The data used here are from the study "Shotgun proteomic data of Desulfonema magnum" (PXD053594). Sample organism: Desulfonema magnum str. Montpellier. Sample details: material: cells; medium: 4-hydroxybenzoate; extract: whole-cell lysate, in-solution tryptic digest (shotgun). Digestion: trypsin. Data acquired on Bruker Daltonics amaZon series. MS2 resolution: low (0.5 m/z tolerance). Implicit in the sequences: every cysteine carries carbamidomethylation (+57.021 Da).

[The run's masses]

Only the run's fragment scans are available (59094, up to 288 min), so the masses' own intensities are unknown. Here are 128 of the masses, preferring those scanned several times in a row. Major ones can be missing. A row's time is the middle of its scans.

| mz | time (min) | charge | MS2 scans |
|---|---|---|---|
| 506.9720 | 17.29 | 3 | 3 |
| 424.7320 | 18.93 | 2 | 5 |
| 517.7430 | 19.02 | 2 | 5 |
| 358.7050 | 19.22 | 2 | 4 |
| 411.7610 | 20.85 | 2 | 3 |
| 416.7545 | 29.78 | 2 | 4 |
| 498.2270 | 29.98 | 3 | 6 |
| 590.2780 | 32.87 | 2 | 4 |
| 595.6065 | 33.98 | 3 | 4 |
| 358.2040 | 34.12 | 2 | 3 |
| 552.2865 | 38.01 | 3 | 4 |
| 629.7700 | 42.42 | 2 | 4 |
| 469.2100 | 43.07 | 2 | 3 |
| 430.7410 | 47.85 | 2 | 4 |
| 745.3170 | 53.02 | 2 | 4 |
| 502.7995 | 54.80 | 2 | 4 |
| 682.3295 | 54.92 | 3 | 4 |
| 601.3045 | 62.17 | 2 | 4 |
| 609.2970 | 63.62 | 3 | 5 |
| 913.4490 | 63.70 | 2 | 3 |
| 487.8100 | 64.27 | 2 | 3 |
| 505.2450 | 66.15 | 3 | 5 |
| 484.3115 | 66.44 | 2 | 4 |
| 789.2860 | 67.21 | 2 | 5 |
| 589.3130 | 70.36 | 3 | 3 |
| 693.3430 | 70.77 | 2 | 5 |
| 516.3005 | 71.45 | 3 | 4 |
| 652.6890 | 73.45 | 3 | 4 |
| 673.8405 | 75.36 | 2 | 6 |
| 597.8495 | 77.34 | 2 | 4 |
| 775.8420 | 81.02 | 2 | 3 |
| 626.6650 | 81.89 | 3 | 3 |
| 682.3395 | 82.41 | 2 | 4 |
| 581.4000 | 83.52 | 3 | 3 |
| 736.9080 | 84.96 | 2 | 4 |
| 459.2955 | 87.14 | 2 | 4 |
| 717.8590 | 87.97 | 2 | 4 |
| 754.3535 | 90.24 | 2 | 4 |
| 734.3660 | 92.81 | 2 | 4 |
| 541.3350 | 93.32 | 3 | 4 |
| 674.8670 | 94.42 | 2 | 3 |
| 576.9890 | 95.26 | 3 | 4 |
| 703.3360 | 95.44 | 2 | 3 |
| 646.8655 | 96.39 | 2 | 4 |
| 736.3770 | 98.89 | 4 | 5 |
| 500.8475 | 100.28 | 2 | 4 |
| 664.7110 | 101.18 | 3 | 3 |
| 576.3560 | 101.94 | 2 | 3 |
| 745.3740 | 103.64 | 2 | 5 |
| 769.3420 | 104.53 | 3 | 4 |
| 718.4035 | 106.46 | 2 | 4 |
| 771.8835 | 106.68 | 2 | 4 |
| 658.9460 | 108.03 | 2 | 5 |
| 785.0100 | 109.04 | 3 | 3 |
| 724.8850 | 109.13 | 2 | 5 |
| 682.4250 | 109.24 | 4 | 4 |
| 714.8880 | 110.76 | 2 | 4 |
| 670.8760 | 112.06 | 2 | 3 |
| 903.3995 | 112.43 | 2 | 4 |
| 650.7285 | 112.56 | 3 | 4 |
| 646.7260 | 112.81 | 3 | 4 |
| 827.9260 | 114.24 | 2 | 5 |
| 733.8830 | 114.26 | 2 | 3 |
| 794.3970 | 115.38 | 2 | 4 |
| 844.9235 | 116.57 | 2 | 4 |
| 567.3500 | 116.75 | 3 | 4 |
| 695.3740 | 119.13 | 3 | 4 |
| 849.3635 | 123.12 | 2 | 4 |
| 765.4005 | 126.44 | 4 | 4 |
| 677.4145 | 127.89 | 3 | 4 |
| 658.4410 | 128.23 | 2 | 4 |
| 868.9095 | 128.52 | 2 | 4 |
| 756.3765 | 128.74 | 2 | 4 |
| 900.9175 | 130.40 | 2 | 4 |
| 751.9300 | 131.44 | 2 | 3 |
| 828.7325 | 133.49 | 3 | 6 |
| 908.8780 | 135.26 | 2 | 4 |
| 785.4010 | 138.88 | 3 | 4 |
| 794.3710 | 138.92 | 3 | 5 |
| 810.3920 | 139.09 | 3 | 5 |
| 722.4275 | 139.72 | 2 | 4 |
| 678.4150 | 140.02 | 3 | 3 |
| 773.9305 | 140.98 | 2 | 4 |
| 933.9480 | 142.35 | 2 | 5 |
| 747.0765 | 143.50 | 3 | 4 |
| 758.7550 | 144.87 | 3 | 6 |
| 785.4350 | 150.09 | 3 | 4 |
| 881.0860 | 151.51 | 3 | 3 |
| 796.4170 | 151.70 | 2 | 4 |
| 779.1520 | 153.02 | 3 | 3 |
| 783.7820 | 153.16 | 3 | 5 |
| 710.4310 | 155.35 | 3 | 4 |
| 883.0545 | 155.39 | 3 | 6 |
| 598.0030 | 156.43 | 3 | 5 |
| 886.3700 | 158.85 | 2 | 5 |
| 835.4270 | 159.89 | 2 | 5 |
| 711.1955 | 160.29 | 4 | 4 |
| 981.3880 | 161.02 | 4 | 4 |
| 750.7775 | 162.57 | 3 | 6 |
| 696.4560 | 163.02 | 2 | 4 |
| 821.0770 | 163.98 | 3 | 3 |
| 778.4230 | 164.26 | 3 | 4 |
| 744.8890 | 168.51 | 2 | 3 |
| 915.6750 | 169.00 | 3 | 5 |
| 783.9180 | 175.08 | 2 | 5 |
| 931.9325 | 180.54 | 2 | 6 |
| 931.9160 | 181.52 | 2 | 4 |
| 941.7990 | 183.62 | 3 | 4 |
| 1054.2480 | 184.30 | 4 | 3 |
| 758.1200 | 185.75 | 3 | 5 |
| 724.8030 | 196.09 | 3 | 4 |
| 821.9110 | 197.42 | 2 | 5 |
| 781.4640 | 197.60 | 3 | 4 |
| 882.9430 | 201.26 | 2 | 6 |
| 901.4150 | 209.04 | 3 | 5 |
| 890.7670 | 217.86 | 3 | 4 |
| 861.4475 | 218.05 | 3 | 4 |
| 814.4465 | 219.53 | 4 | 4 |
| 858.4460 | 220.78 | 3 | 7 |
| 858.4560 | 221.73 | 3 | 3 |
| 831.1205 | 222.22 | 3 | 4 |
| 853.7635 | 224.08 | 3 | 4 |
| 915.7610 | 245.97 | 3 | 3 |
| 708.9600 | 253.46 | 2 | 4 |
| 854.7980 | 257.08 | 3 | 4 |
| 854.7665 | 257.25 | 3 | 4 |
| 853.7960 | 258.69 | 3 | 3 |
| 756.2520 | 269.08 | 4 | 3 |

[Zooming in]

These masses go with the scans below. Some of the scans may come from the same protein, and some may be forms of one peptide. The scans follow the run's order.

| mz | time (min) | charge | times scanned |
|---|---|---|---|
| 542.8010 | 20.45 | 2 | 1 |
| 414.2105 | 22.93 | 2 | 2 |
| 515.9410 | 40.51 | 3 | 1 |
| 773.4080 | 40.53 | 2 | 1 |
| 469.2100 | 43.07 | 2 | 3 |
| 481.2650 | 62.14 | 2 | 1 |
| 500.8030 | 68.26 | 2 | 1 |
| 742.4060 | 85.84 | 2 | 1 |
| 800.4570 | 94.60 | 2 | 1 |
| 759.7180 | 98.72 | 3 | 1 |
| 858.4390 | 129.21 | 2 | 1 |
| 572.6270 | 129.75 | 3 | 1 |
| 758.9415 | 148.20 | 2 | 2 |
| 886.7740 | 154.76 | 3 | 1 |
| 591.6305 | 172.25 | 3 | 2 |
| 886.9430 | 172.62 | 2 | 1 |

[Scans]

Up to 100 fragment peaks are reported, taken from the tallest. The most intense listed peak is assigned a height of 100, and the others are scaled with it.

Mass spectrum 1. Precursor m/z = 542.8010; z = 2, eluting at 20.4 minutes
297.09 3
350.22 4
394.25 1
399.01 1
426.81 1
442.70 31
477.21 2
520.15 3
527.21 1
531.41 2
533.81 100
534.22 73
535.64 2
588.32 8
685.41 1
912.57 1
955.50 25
Fragment ions: 533.81 -> parent-H2O++, 442.70 -> y8++, 955.50 -> y9+, 588.32 -> y5+, 531.41 -> y4+
Best candidate: EAPAKGENLR (prob. 99%)

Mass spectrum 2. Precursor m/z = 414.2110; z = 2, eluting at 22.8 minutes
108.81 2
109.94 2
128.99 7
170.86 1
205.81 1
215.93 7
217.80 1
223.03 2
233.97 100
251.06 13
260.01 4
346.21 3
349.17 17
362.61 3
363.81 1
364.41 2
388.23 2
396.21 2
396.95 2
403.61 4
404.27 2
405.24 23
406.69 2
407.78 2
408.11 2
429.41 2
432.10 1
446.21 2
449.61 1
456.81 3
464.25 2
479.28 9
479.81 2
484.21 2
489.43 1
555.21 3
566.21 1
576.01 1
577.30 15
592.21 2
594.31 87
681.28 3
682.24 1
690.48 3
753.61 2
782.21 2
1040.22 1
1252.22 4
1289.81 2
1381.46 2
Fragment ions: 233.97 -> y2+, 594.31 -> b5+, 405.24 -> parent-H2O++, 349.17 -> y3+, 577.30 -> y5+, 251.06 -> b2+, 479.28 -> b4+, 128.99 -> y1-H2O+, 690.48 -> y6+, 681.28 -> b6+, 346.21 -> b3-H2O+, 223.03 -> a2+, 446.21 -> y4-H2O+, 682.24 -> b6+ iso1
Best candidate: HLLDDSK (prob. 99%)

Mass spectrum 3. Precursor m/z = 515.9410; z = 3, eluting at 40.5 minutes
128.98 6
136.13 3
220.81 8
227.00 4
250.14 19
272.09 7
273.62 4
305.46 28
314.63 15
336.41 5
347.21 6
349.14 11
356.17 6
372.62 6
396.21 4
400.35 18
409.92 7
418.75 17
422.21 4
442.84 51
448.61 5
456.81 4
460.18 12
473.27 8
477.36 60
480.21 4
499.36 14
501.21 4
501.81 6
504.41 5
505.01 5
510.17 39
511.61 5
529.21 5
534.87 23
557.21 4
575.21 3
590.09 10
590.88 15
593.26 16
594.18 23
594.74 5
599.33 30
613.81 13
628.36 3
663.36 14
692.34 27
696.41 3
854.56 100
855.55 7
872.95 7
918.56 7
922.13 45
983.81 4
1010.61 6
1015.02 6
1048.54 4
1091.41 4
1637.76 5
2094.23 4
Fragment ions: 854.56 -> y7+, 477.36 -> y8++, 442.84 -> y11+++, 510.17 -> parent-H2O+++, 599.33 -> y10++, 692.34 -> b6+, 534.87 -> y9++, 250.14 -> y4++, 400.35 -> y3+, 418.75 -> y7-H2O++, 593.26 -> b5+, 314.63 -> y5++, 663.36 -> y11++, 499.36 -> y4+, 460.18 -> b4-H2O+ or b8++, 349.14 -> b3+, 220.81 -> b2+, 272.09 -> y2+, 918.56 -> b8+, 855.55 -> y7+ iso1, 628.36 -> y5+, 575.21 -> b5-H2O+
Best candidate: YGKEDVPEEVKPR (prob. 99%)

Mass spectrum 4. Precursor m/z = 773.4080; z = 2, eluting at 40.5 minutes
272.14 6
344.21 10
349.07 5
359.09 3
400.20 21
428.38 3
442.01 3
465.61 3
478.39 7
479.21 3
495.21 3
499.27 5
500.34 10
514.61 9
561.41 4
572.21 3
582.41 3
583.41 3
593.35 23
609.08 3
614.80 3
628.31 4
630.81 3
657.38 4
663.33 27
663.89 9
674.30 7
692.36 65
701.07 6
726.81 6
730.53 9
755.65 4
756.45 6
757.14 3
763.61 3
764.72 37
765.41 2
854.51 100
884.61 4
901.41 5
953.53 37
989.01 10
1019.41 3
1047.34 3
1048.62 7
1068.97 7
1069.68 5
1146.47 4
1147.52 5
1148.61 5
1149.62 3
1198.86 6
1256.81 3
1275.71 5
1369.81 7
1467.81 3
The same neutral mass as scan 3, in a different charge state and at about the same time. The peaks in common include scan 3's b5+, b6+, y2+, y3+, y4+, y5+, y7+ and y11++.
Fragment ions: 854.51 -> y7+, 692.36 -> b6+, 953.53 -> y8+, 764.72 -> parent-H2O++, 663.33 -> y11++, 593.35 -> b5+, 400.20 -> y3+, 674.30 -> b6-H2O+, 478.39 -> b4+, 272.14 -> y2+, 349.07 -> b3+, 901.41 -> b8-NH3+, 499.27 -> y4+, 1146.47 -> b10+, 628.31 -> y5+, 1256.81 -> b11-H2O+, 1047.34 -> b9+, 479.21 -> b4+ iso1
Best candidate: YGKEDVPEEVKPR (prob. 99%)

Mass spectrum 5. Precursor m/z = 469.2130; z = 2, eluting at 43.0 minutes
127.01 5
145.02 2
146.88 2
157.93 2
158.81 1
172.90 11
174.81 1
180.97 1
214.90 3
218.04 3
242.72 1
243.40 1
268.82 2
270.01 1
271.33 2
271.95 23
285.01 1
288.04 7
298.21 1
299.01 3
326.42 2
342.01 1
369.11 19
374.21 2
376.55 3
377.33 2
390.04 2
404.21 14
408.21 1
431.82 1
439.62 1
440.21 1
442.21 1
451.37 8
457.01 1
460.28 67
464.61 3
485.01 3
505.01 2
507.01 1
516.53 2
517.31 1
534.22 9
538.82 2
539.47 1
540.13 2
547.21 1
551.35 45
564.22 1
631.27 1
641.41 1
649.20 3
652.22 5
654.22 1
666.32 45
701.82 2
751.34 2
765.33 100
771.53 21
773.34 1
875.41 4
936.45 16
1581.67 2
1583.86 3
Fragment ions: 765.33 -> y7+, 460.28 -> parent-H2O++, 666.32 -> y6+, 551.35 -> y5+, 271.95 -> b3+, 369.11 -> b4-H2O+, 404.21 -> y4+, 172.90 -> b2+, 534.22 -> b5+, 218.04 -> y2+, 374.21 -> y7-H2O++
Best candidate: GDVDFDAAK (prob. 99%)

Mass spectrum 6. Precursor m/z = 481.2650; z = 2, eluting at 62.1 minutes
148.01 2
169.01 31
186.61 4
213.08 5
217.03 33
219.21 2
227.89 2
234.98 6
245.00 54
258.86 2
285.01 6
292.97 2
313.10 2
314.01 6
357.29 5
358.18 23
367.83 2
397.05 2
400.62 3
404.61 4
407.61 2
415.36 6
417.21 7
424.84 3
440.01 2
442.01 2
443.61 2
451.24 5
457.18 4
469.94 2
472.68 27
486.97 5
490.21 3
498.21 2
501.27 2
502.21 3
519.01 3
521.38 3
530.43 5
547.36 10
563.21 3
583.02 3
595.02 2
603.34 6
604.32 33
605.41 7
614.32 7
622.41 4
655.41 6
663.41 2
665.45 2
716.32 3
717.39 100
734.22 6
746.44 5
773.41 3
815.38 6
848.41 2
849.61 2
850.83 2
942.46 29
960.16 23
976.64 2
Fragment ions: 717.39 -> y7+, 245.00 -> b2+, 217.03 -> a2+, 604.32 -> y6+, 358.18 -> b3+, 547.36 -> y5+, 605.41 -> y6+ iso1, 815.38 -> b8+, 415.36 -> b4+, 357.29 -> y3-H2O+, 716.32 -> b7+, 424.84 -> y8++, 490.21 -> y4+, 848.41 -> y8+
Best candidate: LMIGGDEVK (prob. 99%)

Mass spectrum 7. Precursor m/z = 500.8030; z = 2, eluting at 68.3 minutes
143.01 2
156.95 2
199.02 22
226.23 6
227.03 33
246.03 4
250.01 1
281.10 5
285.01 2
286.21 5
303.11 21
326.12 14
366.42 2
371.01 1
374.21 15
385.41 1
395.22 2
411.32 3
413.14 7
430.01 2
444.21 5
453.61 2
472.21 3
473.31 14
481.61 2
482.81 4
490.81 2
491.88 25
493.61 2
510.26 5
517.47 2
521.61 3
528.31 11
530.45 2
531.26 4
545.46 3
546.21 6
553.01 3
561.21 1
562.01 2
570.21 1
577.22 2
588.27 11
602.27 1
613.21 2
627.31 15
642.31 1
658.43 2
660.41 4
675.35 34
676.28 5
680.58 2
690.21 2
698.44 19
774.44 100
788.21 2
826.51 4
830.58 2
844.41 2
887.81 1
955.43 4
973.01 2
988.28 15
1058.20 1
Fragment ions: 774.44 -> y8+, 675.35 -> y7+, 227.03 -> b2+, 491.88 -> parent-H2O++, 199.02 -> a2+, 303.11 -> y3+, 698.44 -> b7+, 627.31 -> b6+, 374.21 -> y4+, 473.31 -> y5+, 326.12 -> b3+, 528.31 -> b5+, 588.27 -> y6+, 413.14 -> b4+, 444.21 -> y9++, 510.26 -> b5-H2O+, 676.28 -> y7+ iso1, 246.03 -> y2+, 826.51 -> b9+
Best candidate: LLVSDVAGAR (prob. 99%)

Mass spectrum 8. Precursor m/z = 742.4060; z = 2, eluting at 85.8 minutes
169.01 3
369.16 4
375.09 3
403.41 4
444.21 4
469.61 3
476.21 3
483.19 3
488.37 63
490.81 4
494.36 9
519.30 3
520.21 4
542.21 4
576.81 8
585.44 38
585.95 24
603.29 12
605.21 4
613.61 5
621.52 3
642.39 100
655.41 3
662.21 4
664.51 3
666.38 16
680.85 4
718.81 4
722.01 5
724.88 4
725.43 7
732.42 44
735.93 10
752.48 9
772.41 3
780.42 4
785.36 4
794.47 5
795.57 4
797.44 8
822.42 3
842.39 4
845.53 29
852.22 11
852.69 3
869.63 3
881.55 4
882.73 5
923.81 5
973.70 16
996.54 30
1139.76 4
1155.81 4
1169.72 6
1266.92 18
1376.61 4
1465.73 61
Fragment ions: 642.39 -> y11++, 488.37 -> y4+, 732.42 -> y6+, 585.44 -> y10++, 996.54 -> b9+, 845.53 -> y7+, 973.70 -> y8+, 603.29 -> y5+, 494.36 -> b5-NH3+, 752.48 -> b7+, 1169.72 -> y10+, 881.55 -> b8+, 655.41 -> b12++
Best candidate: AENPVKIEDLSLR (prob. 99%)

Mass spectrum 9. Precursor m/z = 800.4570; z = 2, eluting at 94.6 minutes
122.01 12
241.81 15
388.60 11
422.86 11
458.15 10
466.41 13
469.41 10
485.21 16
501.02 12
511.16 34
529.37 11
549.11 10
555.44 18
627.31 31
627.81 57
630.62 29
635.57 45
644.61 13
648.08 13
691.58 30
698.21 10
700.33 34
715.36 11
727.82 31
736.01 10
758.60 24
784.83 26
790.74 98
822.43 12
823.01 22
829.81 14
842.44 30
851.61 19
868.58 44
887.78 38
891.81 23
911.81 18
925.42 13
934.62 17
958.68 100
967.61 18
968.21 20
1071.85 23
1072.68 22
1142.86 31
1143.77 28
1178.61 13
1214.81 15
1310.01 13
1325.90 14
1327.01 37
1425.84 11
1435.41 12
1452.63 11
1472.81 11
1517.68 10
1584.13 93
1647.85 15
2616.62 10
Fragment ions: 958.68 -> y8+, 887.78 -> y7+, 700.33 -> y12++, 727.82 -> b13++, 627.31 -> y11-H2O++, 1142.86 -> y10+, 691.58 -> y12-H2O++, 842.44 -> b8+, 630.62 -> y5+, 1143.77 -> y10+ iso1, 758.60 -> y6+, 1071.85 -> y9+, 1325.90 -> b12+, 388.60 -> y3+, 529.37 -> b5+
Best candidate: SLEQALAEQELLKK (prob. 99%)

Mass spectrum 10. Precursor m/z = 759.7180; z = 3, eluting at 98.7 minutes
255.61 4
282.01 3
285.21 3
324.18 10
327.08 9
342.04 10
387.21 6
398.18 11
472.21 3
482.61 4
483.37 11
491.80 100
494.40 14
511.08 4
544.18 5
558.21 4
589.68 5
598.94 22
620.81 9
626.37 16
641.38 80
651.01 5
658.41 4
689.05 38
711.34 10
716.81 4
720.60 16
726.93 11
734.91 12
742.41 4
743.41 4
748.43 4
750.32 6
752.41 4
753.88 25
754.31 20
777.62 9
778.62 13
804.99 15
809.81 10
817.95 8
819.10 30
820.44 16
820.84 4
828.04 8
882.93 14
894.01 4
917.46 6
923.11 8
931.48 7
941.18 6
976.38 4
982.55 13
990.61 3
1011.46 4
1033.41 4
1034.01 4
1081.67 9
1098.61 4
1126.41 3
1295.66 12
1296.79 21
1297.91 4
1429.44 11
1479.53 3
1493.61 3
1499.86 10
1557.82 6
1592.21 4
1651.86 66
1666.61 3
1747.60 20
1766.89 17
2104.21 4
Fragment ions: 491.80 -> y9++, 641.38 -> y6+, 1651.86 -> y15+, 689.05 -> y19+++, 819.10 -> b15++, 753.88 -> parent-H2O+++, 598.94 -> y11++, 1766.89 -> y16+, 720.60 -> y13++, 820.44 -> b8-H2O+, 626.37 -> b6+, 494.40 -> b5-NH3+, 982.55 -> y9+, 1295.66 -> b12+, 398.18 -> b4+, 726.93 -> y20+++, 483.37 -> a5+, 1499.86 -> b14+, 711.34 -> y13-H2O++, 1081.67 -> b10+, 327.08 -> b3+, 931.48 -> y17-H2O++, 917.46 -> b17++, 750.32 -> b14++, 651.01 -> y18+++
Best candidate: VLNAIDPDKDVDGFHPVNVGR (prob. 99%)

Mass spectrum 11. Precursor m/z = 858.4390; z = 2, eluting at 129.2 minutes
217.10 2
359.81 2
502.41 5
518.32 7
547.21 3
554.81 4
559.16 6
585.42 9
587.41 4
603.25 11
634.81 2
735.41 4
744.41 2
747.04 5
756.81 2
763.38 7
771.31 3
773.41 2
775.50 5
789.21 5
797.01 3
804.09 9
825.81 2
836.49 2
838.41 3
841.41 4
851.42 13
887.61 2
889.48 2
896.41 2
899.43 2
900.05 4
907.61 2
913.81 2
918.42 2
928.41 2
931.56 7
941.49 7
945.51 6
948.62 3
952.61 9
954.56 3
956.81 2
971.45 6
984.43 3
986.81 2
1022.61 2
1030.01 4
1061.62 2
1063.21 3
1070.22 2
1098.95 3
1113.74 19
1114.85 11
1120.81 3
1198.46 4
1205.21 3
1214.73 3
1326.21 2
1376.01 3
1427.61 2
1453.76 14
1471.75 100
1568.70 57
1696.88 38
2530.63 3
Fragment ions: 1471.75 -> y13+, 1568.70 -> y14+, 1113.74 -> y10+, 1453.76 -> y13-H2O+, 603.25 -> b5+, 1114.85 -> y10+ iso1, 585.42 -> b5-H2O+, 518.32 -> y4+, 941.49 -> b9+, 945.51 -> y8+, 775.50 -> y6+, 502.41 -> b4+, 1198.46 -> b11+, 771.31 -> b7+, 1214.73 -> y11+, 217.10 -> a2+, 928.41 -> y8-NH3+
Best candidate: FPPCTPAGIQEMIVR (prob. 99%)

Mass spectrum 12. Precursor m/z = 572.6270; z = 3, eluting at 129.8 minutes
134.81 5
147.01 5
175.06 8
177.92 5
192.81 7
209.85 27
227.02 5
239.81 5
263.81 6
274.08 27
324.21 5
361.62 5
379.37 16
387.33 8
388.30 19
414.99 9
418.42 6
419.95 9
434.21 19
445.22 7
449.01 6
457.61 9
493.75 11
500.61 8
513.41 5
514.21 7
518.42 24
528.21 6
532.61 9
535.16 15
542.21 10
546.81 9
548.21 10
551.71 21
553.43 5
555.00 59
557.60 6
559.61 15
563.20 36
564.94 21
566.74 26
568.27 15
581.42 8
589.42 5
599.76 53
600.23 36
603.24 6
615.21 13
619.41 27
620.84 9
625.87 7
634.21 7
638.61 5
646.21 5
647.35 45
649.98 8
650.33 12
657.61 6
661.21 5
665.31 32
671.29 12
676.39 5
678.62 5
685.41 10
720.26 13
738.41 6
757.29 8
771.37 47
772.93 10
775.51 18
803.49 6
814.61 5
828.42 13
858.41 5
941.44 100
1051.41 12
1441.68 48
The same neutral mass as scan 11, at another charge. Shared peaks include that scan's b5+, b9+, y4+ and y6+.
Fragment ions: 941.44 -> b9+, 599.76 -> b11++, 771.37 -> b7+ or b14++, 647.35 -> y5+, 665.31 -> b12++, 274.08 -> y2+, 566.74 -> parent-H2O+++, 518.42 -> y4+, 388.30 -> y6++, 775.51 -> y6+, 535.16 -> b10++, 828.42 -> b8+, 414.99 -> b8++, 387.33 -> y3+, 175.06 -> y1+, 603.24 -> b5+, 557.60 -> y10++
Best candidate: FPPCTPAGIQEMIVR (prob. 99%)

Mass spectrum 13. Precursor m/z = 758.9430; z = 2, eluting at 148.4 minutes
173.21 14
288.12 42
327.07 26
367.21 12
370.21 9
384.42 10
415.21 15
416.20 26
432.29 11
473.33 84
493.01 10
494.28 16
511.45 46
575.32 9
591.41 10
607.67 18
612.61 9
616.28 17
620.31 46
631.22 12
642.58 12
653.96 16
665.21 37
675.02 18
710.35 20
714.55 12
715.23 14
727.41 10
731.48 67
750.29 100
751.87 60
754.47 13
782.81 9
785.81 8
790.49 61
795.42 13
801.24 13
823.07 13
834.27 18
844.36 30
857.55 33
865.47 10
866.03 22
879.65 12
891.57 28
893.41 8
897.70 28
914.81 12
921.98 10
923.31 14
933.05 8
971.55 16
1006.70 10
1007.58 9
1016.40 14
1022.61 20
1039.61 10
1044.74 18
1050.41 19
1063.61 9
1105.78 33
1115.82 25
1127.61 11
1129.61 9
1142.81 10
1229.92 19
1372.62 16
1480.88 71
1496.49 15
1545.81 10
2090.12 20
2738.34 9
Fragment ions: 750.29 -> parent-H2O++, 473.33 -> y4+, 790.49 -> y7+, 620.31 -> y5+, 511.45 -> b5+, 288.12 -> y2+, 1105.78 -> y10+, 897.70 -> b9+, 891.57 -> y8+, 416.20 -> y3+, 710.35 -> b7-NH3+, 1229.92 -> b12+, 1044.74 -> b10+, 494.28 -> b5-NH3+, 714.55 -> y13-H2O++, 879.65 -> b9-H2O+, 727.41 -> b7+, 1006.70 -> y9+, 384.42 -> a4+
Best candidate: ALNLVDTGLFGQLR (prob. 98%)

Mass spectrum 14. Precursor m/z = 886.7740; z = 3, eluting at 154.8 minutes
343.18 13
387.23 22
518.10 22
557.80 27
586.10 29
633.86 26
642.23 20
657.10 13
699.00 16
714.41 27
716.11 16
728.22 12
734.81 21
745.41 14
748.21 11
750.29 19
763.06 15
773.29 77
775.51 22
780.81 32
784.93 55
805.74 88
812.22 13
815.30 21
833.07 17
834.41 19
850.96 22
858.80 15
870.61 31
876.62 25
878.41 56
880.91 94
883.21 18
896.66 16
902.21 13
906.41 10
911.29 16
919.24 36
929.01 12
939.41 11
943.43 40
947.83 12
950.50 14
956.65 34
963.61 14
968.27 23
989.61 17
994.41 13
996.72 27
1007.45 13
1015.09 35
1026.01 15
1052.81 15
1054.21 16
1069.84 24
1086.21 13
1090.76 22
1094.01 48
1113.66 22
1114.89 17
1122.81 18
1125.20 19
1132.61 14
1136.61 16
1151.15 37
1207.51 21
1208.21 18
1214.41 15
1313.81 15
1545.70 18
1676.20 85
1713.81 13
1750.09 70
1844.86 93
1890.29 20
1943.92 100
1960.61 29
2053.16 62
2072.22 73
Against scan 11, this peptide measures about 942.44 Da heavier. Recurring here: scan 11's y4+, y6+, y10+ and y11+. Moved by the same mass: scan 11's b5+ to 1545.70 (b14+ here), b7+ to 1713.81 (b16+ here).
Fragment ions: 880.91 -> parent-H2O+++, 805.74 -> y22+++, 773.29 -> b14++, 2072.22 -> y18+, 784.93 -> y14++, 1094.01 -> y19++, 943.43 -> b9+, 1151.15 -> y21++, 633.86 -> b12-H2O++, 775.51 -> y6+, 1113.66 -> y10+, 518.10 -> y4+, 387.23 -> y3+, 815.30 -> b8+, 1207.51 -> y22++, 1122.81 -> y20++, 1545.70 -> b14+, 1136.61 -> b21++, 858.80 -> y15++, 1214.41 -> y11+, 1713.81 -> b16+
Best candidate: LMIGGDEVKFPPCTPAGIQEMIVR (prob. 99%)

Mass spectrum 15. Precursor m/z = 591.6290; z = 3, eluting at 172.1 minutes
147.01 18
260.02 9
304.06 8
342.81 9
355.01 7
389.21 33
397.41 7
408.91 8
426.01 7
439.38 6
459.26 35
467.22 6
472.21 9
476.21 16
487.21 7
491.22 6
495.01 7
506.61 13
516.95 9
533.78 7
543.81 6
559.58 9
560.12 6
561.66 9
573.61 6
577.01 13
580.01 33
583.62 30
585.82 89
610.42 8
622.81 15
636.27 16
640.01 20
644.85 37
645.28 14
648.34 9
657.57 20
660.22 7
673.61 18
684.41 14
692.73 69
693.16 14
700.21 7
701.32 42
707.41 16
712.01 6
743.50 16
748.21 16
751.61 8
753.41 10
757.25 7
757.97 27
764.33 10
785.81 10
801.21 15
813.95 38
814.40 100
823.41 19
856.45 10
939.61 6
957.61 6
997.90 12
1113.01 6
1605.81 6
Fragment ions: 814.40 -> b14++, 585.82 -> parent-H2O+++, 692.73 -> b12++, 701.32 -> y12++, 644.85 -> y11++, 459.26 -> y8++, 389.21 -> y3+, 580.01 -> y10++, 757.97 -> y13++, 657.57 -> b11++, 147.01 -> y1+, 743.50 -> b6+, 636.27 -> y11-NH3++ or y11-H2O++, 856.45 -> b7+, 260.02 -> y2+, 648.34 -> b11-H2O++, 408.91 -> y7++, 757.25 -> b13++, 467.22 -> b4-H2O+, 957.61 -> b8+
Best candidate: EEILEEITQEVAEIK (prob. 99%)

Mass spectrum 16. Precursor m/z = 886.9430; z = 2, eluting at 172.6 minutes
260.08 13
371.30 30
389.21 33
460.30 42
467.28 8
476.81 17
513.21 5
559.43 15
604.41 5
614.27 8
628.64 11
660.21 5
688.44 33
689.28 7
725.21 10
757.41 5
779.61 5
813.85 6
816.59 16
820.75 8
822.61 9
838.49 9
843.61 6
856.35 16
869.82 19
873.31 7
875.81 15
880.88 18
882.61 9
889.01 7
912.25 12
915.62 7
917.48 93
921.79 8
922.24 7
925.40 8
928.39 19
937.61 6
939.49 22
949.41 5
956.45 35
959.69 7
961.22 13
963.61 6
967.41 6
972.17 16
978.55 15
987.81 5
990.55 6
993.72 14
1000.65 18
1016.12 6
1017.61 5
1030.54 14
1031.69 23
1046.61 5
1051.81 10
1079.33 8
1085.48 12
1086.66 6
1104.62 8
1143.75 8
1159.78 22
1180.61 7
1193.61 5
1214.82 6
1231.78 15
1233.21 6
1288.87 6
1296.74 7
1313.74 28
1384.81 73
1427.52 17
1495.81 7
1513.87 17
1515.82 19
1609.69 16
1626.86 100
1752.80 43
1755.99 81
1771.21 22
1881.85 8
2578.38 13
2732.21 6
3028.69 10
Same neutral mass as scan 15, at another charge. Shared peaks include that scan's b7+, y2+ and y3+.
Fragment ions: 1626.86 -> b14+, 917.48 -> y8+, 1384.81 -> b12+, 460.30 -> y4+, 688.44 -> y6+, 389.21 -> y3+, 371.30 -> y3-H2O+, 1313.74 -> b11+, 939.49 -> b8-H2O+, 1159.78 -> y10+, 1513.87 -> b13+, 856.35 -> b7+, 816.59 -> y7+, 1609.69 -> b14-NH3+, 559.43 -> y5+, 1030.54 -> y9+, 260.08 -> y2+, 1085.48 -> b9+, 725.21 -> b6-H2O+, 838.49 -> b7-H2O+, 822.61 -> y14++, 467.28 -> b4-H2O+, 614.27 -> b5+, 1495.81 -> b13-H2O+, 1296.74 -> b11-NH3+, 689.28 -> y6+ iso1, 1086.66 -> b9+ iso1, 1288.87 -> y11+, 1214.82 -> b10+
Best candidate: EEILEEITQEVAEIK (prob. 99%)

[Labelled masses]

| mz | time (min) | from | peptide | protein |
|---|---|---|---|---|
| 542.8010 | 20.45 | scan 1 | EAPAKGENLR | Pyruvate carboxylase subunit B, PycB-like (A0A975GQF6) |
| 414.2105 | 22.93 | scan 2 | HLLDDSK | Pyruvate carboxylase subunit B, PycB-like (A0A975GQF6) |
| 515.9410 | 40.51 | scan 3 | YGKEDVPEEVKPR | Pyruvate carboxylase subunit B, PycB-like (A0A975GQF6) |
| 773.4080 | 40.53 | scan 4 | YGKEDVPEEVKPR | Pyruvate carboxylase subunit B, PycB-like (A0A975GQF6) |
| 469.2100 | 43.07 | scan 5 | GDVDFDAAK | folD |
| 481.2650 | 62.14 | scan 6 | LMIGGDEVK | folD |
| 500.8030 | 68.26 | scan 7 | LLVSDVAGAR | ACT domain-containing protein (A0A975BJN9) |
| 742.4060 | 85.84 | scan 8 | AENPVKIEDLSLR | Pyruvate carboxylase subunit B, PycB-like (A0A975GQF6) |
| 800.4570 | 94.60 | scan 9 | SLEQALAEQELLKK | Pyruvate carboxylase subunit B, PycB-like (A0A975GQF6) |
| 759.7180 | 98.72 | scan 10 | VLNAIDPDKDVDGFHPVNVGR | folD |
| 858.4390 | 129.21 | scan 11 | FPPCTPAGIQEMIVR | folD |
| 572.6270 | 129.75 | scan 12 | FPPCTPAGIQEMIVR | folD |
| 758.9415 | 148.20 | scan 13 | ALNLVDTGLFGQLR | ACT domain-containing protein (A0A975BJN9) |
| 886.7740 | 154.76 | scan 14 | LMIGGDEVKFPPCTPAGIQEMIVR | folD |
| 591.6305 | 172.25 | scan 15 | EEILEEITQEVAEIK | folD |
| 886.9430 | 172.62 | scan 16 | EEILEEITQEVAEIK | folD |

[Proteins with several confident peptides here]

- Scans 1, 2, 3, 4, 8 and 9: 5 peptides of Pyruvate carboxylase subunit B, PycB-like (dnm_059070, A0A975GQF6). These scans cover residues 21-33, 307-313, 479-505 and 518-527 of its 689 residues.
- Scans 5, 6, 10, 11, 12, 14, 15 and 16: 6 peptides of Bifunctional protein FolD (folD, A0A975GM66). These scans cover residues 13-27, 110-154 and 258-266 of its 301 residues.
- Scans 7 and 13: 2 peptides of ACT domain-containing protein (dnm_025920, A0A975BJN9). These scans cover residues 34-57 of its 148 residues.